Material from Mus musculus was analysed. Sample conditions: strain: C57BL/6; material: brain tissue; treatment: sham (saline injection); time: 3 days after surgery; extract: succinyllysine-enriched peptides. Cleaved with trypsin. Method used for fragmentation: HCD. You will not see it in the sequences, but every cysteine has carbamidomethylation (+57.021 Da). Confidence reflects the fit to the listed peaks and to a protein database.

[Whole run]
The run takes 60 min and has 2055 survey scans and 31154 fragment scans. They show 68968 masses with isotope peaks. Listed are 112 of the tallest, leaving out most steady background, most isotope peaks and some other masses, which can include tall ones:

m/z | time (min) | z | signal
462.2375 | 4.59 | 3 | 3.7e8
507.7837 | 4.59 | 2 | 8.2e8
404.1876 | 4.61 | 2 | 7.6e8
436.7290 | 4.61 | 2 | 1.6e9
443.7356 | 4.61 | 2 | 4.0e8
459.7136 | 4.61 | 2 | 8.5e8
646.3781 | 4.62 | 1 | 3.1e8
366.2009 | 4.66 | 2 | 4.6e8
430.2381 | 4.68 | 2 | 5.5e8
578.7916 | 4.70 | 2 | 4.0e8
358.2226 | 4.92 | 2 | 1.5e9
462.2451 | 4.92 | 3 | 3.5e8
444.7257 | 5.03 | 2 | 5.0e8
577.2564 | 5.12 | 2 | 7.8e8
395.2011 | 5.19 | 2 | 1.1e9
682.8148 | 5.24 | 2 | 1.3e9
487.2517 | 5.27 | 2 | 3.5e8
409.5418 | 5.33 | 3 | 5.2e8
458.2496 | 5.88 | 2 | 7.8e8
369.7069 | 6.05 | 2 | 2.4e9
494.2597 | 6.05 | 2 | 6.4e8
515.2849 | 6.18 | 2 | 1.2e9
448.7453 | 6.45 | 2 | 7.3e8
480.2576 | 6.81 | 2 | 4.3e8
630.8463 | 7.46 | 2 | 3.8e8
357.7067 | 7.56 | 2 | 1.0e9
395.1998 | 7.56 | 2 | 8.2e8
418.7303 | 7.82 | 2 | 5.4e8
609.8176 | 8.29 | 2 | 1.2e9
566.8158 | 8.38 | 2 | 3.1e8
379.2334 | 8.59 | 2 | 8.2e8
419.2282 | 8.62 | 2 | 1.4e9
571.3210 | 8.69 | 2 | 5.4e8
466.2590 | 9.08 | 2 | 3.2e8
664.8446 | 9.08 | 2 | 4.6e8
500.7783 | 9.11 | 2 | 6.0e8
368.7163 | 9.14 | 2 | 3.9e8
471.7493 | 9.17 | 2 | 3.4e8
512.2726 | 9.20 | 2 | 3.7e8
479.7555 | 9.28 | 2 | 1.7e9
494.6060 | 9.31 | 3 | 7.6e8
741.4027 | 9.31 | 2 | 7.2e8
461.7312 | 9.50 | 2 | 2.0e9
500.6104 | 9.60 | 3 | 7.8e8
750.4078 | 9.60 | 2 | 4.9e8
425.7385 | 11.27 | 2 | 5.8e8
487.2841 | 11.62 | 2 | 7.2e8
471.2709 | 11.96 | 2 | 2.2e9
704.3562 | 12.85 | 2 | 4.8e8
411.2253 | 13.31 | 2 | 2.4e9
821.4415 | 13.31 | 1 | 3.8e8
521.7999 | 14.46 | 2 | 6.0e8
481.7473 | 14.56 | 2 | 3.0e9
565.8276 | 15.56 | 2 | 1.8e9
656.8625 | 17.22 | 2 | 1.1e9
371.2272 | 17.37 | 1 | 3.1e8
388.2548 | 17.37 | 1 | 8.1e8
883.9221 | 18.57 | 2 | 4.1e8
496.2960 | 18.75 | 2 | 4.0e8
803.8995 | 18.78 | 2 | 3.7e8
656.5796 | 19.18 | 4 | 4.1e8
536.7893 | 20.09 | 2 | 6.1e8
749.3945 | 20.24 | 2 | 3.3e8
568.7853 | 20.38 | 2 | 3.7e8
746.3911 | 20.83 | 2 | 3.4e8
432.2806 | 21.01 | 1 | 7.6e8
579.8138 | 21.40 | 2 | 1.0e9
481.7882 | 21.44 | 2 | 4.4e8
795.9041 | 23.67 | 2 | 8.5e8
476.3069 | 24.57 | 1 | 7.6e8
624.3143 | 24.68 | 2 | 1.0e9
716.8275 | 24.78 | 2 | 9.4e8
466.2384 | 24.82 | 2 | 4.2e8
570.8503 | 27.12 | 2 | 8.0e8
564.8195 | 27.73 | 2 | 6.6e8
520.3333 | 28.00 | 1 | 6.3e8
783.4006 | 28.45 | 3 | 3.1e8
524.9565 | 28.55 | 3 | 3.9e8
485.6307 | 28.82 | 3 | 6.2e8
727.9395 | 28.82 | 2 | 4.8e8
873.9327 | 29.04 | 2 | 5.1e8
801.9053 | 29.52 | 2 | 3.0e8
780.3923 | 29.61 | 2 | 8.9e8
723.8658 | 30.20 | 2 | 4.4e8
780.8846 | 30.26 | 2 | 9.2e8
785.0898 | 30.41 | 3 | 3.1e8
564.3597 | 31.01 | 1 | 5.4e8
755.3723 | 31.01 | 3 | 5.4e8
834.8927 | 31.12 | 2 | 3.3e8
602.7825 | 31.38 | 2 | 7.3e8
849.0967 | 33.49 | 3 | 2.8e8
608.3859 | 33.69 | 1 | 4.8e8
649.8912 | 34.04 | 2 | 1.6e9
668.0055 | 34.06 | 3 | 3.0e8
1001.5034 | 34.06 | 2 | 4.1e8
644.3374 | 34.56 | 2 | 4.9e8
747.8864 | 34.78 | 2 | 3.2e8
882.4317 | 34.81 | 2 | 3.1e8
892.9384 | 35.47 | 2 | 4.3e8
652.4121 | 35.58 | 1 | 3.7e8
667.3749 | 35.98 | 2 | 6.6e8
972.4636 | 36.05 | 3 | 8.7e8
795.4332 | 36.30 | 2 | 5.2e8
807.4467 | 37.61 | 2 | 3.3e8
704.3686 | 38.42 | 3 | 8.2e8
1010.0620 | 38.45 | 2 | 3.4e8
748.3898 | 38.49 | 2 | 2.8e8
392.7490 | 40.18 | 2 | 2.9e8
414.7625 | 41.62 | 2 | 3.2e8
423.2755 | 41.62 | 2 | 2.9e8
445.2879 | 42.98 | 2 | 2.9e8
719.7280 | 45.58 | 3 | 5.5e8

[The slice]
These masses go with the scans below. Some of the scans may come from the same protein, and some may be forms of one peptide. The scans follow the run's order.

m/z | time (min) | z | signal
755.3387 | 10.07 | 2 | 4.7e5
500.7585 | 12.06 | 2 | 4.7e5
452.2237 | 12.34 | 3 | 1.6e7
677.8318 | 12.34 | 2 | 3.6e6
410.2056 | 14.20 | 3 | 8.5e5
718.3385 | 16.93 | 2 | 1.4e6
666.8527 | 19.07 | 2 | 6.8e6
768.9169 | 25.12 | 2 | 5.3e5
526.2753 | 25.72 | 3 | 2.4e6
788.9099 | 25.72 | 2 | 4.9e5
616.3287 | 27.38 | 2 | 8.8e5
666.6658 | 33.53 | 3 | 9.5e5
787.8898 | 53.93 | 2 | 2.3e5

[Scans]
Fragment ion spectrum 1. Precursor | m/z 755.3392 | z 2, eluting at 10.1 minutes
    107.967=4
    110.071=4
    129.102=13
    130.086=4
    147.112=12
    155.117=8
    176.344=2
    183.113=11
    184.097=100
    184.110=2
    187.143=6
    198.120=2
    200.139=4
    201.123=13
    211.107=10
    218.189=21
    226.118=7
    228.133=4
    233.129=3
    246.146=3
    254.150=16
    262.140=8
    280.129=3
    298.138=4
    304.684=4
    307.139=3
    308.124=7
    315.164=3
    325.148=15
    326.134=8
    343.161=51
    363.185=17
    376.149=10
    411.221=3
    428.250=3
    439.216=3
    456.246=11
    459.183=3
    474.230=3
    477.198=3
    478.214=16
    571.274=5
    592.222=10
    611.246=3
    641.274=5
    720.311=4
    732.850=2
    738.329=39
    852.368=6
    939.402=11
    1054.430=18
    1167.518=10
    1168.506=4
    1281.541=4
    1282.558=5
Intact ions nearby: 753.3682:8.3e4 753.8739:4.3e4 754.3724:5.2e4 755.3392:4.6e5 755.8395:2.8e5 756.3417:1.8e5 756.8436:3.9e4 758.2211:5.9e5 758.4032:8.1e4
Peptide call: K(succ)NIDSNPYDTDK, probability 0.99
Matched peaks: y1-H2O (129.10), y1-NH3 (130.09), y1 (147.11), int NI-CO (200.14), a1 (201.12), int NI (228.13), y2 (262.14), a2 (315.16), b2-H2O (325.15), b2-NH3 (326.13), b2 (343.16), y3 (363.19), int PYD (376.15), a3 (428.25), b3-NH3 (439.22), b3 (456.25), int PYDT (477.20), y4 (478.21), b4 (571.27), int PYDTD (592.22), y5 (641.27), y6-H2O (720.31), y6 (738.33), y7 (852.37), y8 (939.40), y9 (1054.43), y10 (1167.52), y11 (1281.54)

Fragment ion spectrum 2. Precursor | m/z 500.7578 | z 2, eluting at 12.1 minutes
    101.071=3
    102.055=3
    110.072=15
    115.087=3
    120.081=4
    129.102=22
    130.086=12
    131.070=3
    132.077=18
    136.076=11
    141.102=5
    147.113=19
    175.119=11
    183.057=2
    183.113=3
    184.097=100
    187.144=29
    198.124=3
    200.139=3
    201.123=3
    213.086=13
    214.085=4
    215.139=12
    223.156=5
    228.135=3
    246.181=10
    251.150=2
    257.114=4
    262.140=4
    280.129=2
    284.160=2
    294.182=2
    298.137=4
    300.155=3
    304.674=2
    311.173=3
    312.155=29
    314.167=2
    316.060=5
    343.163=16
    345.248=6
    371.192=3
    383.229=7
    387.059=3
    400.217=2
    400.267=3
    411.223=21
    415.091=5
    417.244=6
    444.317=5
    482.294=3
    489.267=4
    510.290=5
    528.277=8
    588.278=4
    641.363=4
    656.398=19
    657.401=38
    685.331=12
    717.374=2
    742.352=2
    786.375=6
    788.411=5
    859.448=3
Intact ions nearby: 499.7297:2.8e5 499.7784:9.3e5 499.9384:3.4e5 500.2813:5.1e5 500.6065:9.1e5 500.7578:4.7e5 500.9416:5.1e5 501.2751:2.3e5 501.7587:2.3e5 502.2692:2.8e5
Peptide call: TLTPSYYR, probability 0.65
Matched peaks: Y immonium (136.08), y1 (175.12), a2 (187.14), b2 (215.14), y4 (588.28), y5 (685.33), y6 (786.38)

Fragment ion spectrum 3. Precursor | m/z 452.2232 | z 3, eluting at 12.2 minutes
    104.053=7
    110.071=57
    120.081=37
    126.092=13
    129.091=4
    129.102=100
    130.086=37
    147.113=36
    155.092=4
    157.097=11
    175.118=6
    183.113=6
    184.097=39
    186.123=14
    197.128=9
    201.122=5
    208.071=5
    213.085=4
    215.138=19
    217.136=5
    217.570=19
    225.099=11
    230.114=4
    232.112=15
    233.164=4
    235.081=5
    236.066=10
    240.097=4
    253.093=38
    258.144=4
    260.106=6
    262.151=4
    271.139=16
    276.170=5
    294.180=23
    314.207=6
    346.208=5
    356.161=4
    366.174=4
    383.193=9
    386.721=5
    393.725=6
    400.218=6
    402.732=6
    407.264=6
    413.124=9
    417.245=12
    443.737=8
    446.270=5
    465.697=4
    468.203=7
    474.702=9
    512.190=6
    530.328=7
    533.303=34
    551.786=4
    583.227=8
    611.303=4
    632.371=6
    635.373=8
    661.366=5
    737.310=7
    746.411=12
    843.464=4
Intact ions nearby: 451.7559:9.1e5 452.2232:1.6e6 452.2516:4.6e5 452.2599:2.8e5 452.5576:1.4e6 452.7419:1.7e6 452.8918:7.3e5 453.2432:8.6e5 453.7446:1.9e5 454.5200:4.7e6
Peptide call: DHCVAHK(succ)LFK, probability 0.99
Matched peaks: H immonium (110.07), F immonium (120.08), y1-H2O (129.10), y1-NH3 (130.09), y1 (147.11), a2 (225.10), b2-H2O (235.08), b2 (253.09), y2-H2O (276.17), y2 (294.18), y5^2 (386.72), y3 (407.26), b3 (413.12), b7-H2O^2 (465.70), int HCVA (468.20), b7^2 (474.70), b4 (512.19), y8^2 (551.79), b5 (583.23), y4 (635.37), y6 (843.46)
Apparently also in the isolation window: GVNVSALSR, charge 2, m/z 451.76; its peaks: b2 (157.10), y1 (175.12), y2 (262.15), b3 (271.14), y4 (446.27), y5 (533.30), y6 (632.37), y7 (746.41)

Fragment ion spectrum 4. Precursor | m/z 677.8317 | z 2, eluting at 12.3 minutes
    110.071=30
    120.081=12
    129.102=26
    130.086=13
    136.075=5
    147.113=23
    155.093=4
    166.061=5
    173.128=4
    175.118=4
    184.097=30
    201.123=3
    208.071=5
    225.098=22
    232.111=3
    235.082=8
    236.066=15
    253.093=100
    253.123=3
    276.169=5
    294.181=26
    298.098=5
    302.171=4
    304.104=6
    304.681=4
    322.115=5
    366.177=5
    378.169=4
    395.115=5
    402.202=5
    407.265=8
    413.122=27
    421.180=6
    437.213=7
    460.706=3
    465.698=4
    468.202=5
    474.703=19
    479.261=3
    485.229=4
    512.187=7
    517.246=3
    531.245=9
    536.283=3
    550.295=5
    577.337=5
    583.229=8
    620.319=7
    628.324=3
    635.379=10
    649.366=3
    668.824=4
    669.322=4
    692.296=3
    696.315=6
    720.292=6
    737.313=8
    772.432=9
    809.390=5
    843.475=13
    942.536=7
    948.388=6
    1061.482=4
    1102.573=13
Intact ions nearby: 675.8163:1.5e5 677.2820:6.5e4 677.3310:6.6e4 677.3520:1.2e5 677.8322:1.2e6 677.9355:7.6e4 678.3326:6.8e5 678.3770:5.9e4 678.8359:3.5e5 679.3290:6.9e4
Same neutral mass as scan 3, in a different charge state and at about the same time. Shared peaks include that scan's b4, b5, b7^2, y1, y2, y3, y4 and y6.
Peptide call: DHCVAHK(succ)LFK, probability 0.99
Matched peaks: H immonium (110.07), F immonium (120.08), y1-H2O (129.10), y1-NH3 (130.09), y1 (147.11), a2 (225.10), b2-H2O (235.08), b2 (253.09), y2-H2O (276.17), y2 (294.18), int HC (298.10), int HK(succ) (366.18), b3-H2O (395.12), y3 (407.27), b3 (413.12), int AHK(succ) (437.21), b7-H2O^2 (465.70), int HCVA (468.20), b7^2 (474.70), int HK(succ)L (479.26), b4 (512.19), b8^2 (531.25), int VAHK(succ) (536.28), int AHK(succ)L (550.30), b5 (583.23), y9^2 (620.32), y4 (635.38), precursor-H2O^2 (668.82), precursor-NH3^2 (669.32), a6 (692.30), b6 (720.29), y5 (772.43), y6 (843.48), y7 (942.54), b7 (948.39), b8 (1061.48), y8 (1102.57)

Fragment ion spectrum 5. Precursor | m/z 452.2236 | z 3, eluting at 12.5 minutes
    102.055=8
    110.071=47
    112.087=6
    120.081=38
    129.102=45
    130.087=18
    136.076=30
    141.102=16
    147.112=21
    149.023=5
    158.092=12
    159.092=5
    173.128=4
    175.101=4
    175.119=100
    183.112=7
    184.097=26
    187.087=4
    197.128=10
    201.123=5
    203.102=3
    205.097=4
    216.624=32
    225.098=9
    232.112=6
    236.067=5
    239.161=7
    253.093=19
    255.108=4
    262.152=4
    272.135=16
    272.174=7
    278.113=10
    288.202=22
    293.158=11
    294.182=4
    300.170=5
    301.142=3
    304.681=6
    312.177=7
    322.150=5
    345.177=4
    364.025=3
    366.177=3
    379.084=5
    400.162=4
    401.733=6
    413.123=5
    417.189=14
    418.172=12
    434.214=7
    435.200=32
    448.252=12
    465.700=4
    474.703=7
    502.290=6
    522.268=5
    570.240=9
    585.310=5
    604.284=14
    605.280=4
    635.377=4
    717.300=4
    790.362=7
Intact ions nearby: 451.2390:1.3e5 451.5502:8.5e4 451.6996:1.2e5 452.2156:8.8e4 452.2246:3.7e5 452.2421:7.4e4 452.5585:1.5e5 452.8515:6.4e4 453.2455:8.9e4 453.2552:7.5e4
Same neutral mass as scan 4, in a different charge state and at about the same time. Shared peaks include that scan's b2, b3, b7^2, y1, y2 and y4.
Peptide call: DHCVAHK(succ)LFK, probability 0.99
Matched peaks: H immonium (110.07), F immonium (120.08), y1-H2O (129.10), y1-NH3 (130.09), y1 (147.11), a2 (225.10), b2 (253.09), y2 (294.18), b3 (413.12), b7-H2O^2 (465.70), b7^2 (474.70), y4 (635.38)

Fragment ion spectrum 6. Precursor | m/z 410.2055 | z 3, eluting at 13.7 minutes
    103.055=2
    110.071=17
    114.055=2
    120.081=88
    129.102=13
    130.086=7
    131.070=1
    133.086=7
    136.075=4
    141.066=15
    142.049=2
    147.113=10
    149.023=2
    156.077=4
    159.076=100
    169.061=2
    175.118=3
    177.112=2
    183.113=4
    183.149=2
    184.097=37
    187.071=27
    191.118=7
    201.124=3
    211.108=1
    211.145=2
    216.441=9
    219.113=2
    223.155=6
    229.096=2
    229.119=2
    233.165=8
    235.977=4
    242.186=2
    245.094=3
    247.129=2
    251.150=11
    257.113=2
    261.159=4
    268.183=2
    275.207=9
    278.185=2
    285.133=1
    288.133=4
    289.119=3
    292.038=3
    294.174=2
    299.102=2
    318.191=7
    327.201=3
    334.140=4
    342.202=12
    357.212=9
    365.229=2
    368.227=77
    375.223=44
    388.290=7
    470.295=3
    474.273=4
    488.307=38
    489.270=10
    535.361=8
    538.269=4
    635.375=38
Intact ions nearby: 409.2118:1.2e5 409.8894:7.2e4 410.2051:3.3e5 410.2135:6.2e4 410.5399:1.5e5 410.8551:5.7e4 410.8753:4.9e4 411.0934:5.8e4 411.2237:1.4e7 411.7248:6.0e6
Peptide call: unidentified

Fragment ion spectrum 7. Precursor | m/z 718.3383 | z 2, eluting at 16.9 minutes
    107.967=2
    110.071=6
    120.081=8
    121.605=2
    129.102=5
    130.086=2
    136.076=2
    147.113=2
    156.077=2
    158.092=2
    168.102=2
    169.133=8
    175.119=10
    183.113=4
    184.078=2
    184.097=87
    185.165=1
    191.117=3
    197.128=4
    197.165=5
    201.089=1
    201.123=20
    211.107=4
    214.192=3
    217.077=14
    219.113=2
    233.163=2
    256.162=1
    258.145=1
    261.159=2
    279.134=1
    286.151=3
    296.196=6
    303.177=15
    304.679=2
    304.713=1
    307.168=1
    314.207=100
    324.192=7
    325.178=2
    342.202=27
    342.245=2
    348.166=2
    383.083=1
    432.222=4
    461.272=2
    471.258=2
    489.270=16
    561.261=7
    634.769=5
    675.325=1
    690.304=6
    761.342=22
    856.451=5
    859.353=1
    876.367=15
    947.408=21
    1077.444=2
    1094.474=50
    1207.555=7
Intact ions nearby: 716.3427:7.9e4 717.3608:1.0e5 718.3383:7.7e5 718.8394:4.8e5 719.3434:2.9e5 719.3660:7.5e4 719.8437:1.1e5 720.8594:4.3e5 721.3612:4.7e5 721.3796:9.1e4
Peptide call: K(succ)LFADAEEEQR, probability 0.99
Matched peaks: F immonium (120.08), y1-NH3 (158.09), y1 (175.12), int FA-CO (191.12), int AE (201.09), a1 (201.12), int FA (219.11), int LF-CO (233.16), int LF (261.16), y2-NH3 (286.15), y2 (303.18), a2 (314.21), b2-H2O (324.19), b2-NH3 (325.18), b2 (342.20), y3 (432.22), a3 (461.27), b3-H2O (471.26), b3 (489.27), y4 (561.26), y5 (690.30), y6 (761.34), y7 (876.37), y8 (947.41), y9-NH3 (1077.44), y9 (1094.47), y10 (1207.56)

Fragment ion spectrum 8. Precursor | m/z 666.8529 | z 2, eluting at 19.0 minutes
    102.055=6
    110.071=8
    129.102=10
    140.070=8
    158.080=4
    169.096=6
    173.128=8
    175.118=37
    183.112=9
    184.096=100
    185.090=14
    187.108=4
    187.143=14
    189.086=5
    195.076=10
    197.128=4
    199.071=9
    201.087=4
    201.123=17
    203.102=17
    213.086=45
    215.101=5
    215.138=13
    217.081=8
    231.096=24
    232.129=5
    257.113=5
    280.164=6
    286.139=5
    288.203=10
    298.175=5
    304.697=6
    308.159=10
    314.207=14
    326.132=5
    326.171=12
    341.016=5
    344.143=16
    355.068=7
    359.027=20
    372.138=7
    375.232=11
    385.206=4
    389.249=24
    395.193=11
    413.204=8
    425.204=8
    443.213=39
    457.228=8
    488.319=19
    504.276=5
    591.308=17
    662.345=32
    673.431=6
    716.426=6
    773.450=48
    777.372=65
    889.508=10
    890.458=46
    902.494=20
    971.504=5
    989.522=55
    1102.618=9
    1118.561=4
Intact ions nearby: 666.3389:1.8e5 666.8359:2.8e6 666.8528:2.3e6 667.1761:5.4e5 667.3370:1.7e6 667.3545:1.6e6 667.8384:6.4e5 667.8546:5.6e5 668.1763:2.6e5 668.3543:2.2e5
Peptide call: ETISEGK(succ)VTLR, probability 0.99
Matched peaks: a1 (102.06), y1 (175.12), a2 (203.10), b2-H2O (213.09), b2 (231.10), y2 (288.20), int VTL (314.21), b3-H2O (326.17), int GK(succ)V (385.21), y3 (389.25), b4-H2O (413.20), y4 (488.32), y5 (716.43), y6 (773.45), y7 (902.49), y8-H2O (971.50), y8 (989.52), y9 (1102.62)

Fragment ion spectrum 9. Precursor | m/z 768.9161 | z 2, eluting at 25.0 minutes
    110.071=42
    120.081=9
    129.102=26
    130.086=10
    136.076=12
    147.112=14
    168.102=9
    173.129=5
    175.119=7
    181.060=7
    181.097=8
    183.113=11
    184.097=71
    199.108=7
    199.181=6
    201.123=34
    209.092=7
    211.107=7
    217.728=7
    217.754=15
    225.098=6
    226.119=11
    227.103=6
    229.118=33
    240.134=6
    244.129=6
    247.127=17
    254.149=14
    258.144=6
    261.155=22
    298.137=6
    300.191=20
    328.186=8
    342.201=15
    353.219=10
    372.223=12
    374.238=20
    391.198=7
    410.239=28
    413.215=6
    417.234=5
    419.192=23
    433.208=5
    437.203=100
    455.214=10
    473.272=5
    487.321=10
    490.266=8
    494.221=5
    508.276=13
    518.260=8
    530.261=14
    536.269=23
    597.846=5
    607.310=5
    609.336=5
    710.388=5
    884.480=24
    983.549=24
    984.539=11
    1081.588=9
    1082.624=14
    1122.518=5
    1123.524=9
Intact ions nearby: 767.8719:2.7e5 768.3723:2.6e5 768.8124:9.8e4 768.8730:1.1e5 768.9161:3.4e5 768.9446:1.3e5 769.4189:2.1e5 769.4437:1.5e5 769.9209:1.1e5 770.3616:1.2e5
Peptide call: EPK(succ)VVNGPEILNK, probability 0.99
Matched peaks: y1-H2O (129.10), y1-NH3 (130.09), y1 (147.11), a2 (199.11), b2-H2O (209.09), b2 (227.10), y2-NH3 (244.13), y2 (261.16), y3 (374.24), b3-H2O (437.20), b3 (455.21), y4 (487.32), b4-H2O (536.27), y8 (884.48), y9 (983.55), y10 (1082.62)

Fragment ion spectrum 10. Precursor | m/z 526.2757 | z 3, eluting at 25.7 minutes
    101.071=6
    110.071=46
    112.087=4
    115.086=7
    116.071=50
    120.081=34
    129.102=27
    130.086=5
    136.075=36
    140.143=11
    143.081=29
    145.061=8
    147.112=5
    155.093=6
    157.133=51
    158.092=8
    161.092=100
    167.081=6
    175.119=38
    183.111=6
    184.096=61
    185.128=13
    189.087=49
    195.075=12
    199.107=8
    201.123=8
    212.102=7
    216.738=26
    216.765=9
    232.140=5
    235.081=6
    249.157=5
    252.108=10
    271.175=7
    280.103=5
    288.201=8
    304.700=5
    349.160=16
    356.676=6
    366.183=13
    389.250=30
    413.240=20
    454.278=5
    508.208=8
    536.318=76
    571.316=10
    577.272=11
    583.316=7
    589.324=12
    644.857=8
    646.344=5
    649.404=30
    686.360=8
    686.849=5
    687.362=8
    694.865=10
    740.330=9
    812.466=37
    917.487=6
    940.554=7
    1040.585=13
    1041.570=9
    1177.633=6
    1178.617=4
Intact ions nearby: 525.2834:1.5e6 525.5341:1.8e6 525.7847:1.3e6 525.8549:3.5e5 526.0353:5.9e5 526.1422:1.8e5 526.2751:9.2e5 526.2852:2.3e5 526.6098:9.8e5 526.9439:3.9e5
Peptide call: TSPNHK(succ)YIFTLR, probability 0.99
Matched peaks: H immonium (110.07), R-NH3 immonium (112.09), F immonium (120.08), Y immonium (136.08), y1-NH3 (158.09), a2 (161.09), y1 (175.12), b2 (189.09), int PN (212.10), int NH (252.11), y2-NH3 (271.18), y2 (288.20), int PNH (349.16), y3 (389.25), y4 (536.32), int PNHK(succ) (577.27), y8^2 (589.32), y9^2 (646.34), y5 (649.40), y10-NH3^2 (686.36), y10^2 (694.87), int PNHK(succ)Y (740.33), y6 (812.47), y7 (1040.59), y8 (1177.63)

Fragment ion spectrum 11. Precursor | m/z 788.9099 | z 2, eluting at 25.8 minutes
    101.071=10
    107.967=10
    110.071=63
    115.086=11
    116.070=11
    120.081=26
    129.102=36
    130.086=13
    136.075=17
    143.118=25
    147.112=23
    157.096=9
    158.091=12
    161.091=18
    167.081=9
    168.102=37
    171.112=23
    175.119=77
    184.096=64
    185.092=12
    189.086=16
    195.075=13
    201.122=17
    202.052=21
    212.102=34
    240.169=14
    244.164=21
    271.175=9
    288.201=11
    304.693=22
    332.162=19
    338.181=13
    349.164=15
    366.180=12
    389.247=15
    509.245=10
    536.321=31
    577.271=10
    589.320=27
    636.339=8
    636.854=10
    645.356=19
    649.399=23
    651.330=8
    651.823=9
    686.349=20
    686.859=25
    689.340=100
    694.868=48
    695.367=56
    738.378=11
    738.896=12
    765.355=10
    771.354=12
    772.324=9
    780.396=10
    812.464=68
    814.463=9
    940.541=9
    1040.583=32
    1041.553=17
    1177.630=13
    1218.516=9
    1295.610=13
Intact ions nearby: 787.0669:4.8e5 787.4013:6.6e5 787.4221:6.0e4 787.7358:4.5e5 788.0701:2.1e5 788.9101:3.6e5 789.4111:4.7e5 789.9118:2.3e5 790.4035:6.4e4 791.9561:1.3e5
The same neutral mass as scan 10, at another charge and at about the same time. Shared peaks include that scan's y3, y4, y5, y6, y7, y8, y8^2 and y10^2.
Peptide call: TSPNHK(succ)YIFTLR, probability 0.99
Matched peaks: H immonium (110.07), F immonium (120.08), Y immonium (136.08), y1-NH3 (158.09), a2 (161.09), y1 (175.12), b2 (189.09), y2-NH3 (271.18), y2 (288.20), y3 (389.25), y4 (536.32), int PNHK(succ) (577.27), y8^2 (589.32), y5 (649.40), y10-NH3^2 (686.35), y10^2 (694.87), y10^2 M+1 (695.37), y11^2 (738.38), b6 (765.36), precursor-NH3^2 (780.40), y6 (812.46), y7 (1040.58), y8 (1177.63)

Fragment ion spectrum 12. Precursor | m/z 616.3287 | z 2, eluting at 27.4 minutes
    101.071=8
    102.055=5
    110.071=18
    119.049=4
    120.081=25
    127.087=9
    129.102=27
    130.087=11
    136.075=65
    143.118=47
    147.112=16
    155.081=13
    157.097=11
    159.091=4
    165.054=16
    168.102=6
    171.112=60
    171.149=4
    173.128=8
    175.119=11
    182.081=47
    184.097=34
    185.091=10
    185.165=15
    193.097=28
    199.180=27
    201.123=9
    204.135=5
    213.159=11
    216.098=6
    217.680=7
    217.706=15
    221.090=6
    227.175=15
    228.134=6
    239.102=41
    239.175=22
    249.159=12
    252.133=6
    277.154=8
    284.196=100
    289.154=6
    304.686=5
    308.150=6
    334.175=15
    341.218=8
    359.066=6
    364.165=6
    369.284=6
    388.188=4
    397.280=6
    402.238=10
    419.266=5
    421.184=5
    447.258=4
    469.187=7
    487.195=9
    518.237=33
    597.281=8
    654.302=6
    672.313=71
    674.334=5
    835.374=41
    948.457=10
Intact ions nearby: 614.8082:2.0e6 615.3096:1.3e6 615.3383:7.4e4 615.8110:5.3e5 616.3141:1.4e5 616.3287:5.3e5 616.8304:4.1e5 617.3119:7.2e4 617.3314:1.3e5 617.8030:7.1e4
Peptide call: GILLYGPPGCGK, probability 0.99
Matched peaks: int GP-CO (127.09), y1-H2O (129.10), y1-NH3 (130.09), Y immonium (136.08), a2 (143.12), y1 (147.11), int GP (155.08), b2 (171.11), int YG-CO (193.10), int IL-CO (199.18), y2 (204.14), int YG (221.09), int IL (227.18), int LY-CO (249.16), int GPP (252.13), int LY (277.15), b3 (284.20), y6^2 (308.15), int LYG (334.18), y3 (364.17), a4 (369.28), b4 (397.28), y4 (421.18), int LLYG (447.26), int PPGCG (469.19), y5 (518.24), y7 (672.31), y8 (835.37), y9 (948.46)

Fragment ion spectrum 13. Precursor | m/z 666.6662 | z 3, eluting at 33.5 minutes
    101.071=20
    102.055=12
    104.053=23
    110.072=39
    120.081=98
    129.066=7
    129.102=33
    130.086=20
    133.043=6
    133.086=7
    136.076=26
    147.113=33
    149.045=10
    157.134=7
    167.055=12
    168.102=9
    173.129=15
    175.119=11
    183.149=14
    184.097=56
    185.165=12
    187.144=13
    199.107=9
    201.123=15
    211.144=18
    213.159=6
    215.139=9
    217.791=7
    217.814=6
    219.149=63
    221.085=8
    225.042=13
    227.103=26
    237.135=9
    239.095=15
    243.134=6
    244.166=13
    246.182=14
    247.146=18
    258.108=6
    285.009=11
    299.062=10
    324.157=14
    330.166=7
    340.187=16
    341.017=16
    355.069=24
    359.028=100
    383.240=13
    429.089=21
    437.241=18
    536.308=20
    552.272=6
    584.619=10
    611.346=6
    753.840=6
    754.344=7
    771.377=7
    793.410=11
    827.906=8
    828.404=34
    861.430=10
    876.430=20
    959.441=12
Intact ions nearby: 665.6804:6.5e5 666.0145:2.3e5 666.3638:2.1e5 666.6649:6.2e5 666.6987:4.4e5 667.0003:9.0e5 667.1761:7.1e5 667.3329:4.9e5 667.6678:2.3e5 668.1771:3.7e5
Peptide call: VFPPEIVEQMGCK(succ)HVK, probability 0.99
Matched peaks: Q immonium (101.07), E immonium (102.06), M immonium (104.05), H immonium (110.07), F immonium (120.08), y1-H2O (129.10), y1-NH3 (130.09), C(cam) immonium (133.04), y1 (147.11), a2 (219.15), y2 (246.18), b2 (247.15), int PPE (324.16), int PEI (340.19), y3 (383.24), int PPEI (437.24), int PPEIV (536.31), b5-H2O (552.27), y14^3 (584.62), y4 (611.35), y5-NH3 (754.34), y5 (771.38), y13^2 (827.91), y6 (828.40), y14^2 (876.43), y7 (959.44)

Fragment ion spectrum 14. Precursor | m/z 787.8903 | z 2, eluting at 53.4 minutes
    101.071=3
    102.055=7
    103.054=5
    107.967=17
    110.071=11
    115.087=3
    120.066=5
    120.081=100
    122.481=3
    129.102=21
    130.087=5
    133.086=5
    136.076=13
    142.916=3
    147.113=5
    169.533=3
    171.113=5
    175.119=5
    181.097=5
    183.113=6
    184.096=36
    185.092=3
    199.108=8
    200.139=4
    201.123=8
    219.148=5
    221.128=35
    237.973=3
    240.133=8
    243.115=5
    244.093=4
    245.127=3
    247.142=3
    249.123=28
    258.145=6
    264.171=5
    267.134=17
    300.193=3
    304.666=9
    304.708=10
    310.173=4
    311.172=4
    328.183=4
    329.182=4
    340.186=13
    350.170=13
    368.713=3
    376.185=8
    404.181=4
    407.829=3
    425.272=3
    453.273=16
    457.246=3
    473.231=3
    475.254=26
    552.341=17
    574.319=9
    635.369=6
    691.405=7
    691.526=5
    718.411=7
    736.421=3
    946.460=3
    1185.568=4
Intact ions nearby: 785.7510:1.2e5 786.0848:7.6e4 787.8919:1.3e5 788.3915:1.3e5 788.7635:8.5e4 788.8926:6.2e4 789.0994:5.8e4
Peptide call: no reliable match

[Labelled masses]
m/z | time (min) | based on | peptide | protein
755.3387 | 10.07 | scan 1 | K(succ)NIDSNPYDTDK | Nsf
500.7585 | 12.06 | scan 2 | TLTPSYYR (uncertain) | Rab18, if the peptide is right
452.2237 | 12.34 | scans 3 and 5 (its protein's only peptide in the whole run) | DHCVAHK(succ)LFK | Uqcrh (rests on one peptide)
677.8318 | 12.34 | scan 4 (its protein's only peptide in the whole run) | DHCVAHK(succ)LFK | Uqcrh (rests on one peptide)
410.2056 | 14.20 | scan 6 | not assigned | -
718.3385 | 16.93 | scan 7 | K(succ)LFADAEEEQR | Nsf
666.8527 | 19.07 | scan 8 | ETISEGK(succ)VTLR | Mog
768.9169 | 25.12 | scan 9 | EPK(succ)VVNGPEILNK | Nsf
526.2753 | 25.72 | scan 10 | TSPNHK(succ)YIFTLR | Nsf
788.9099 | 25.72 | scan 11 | TSPNHK(succ)YIFTLR | Nsf
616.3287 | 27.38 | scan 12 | GILLYGPPGCGK | Nsf
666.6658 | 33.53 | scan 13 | VFPPEIVEQMGCK(succ)HVK | Nsf
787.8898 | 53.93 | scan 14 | not assigned | -

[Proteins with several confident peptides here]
- Scans 1, 7, 9, 10, 11, 12 and 13: 6 peptides of Vesicle-fusing ATPase (Nsf, P46460). These scans cover residues 39-50, 105-116, 239-266, 281-293 and 304-314 of its 744 residues.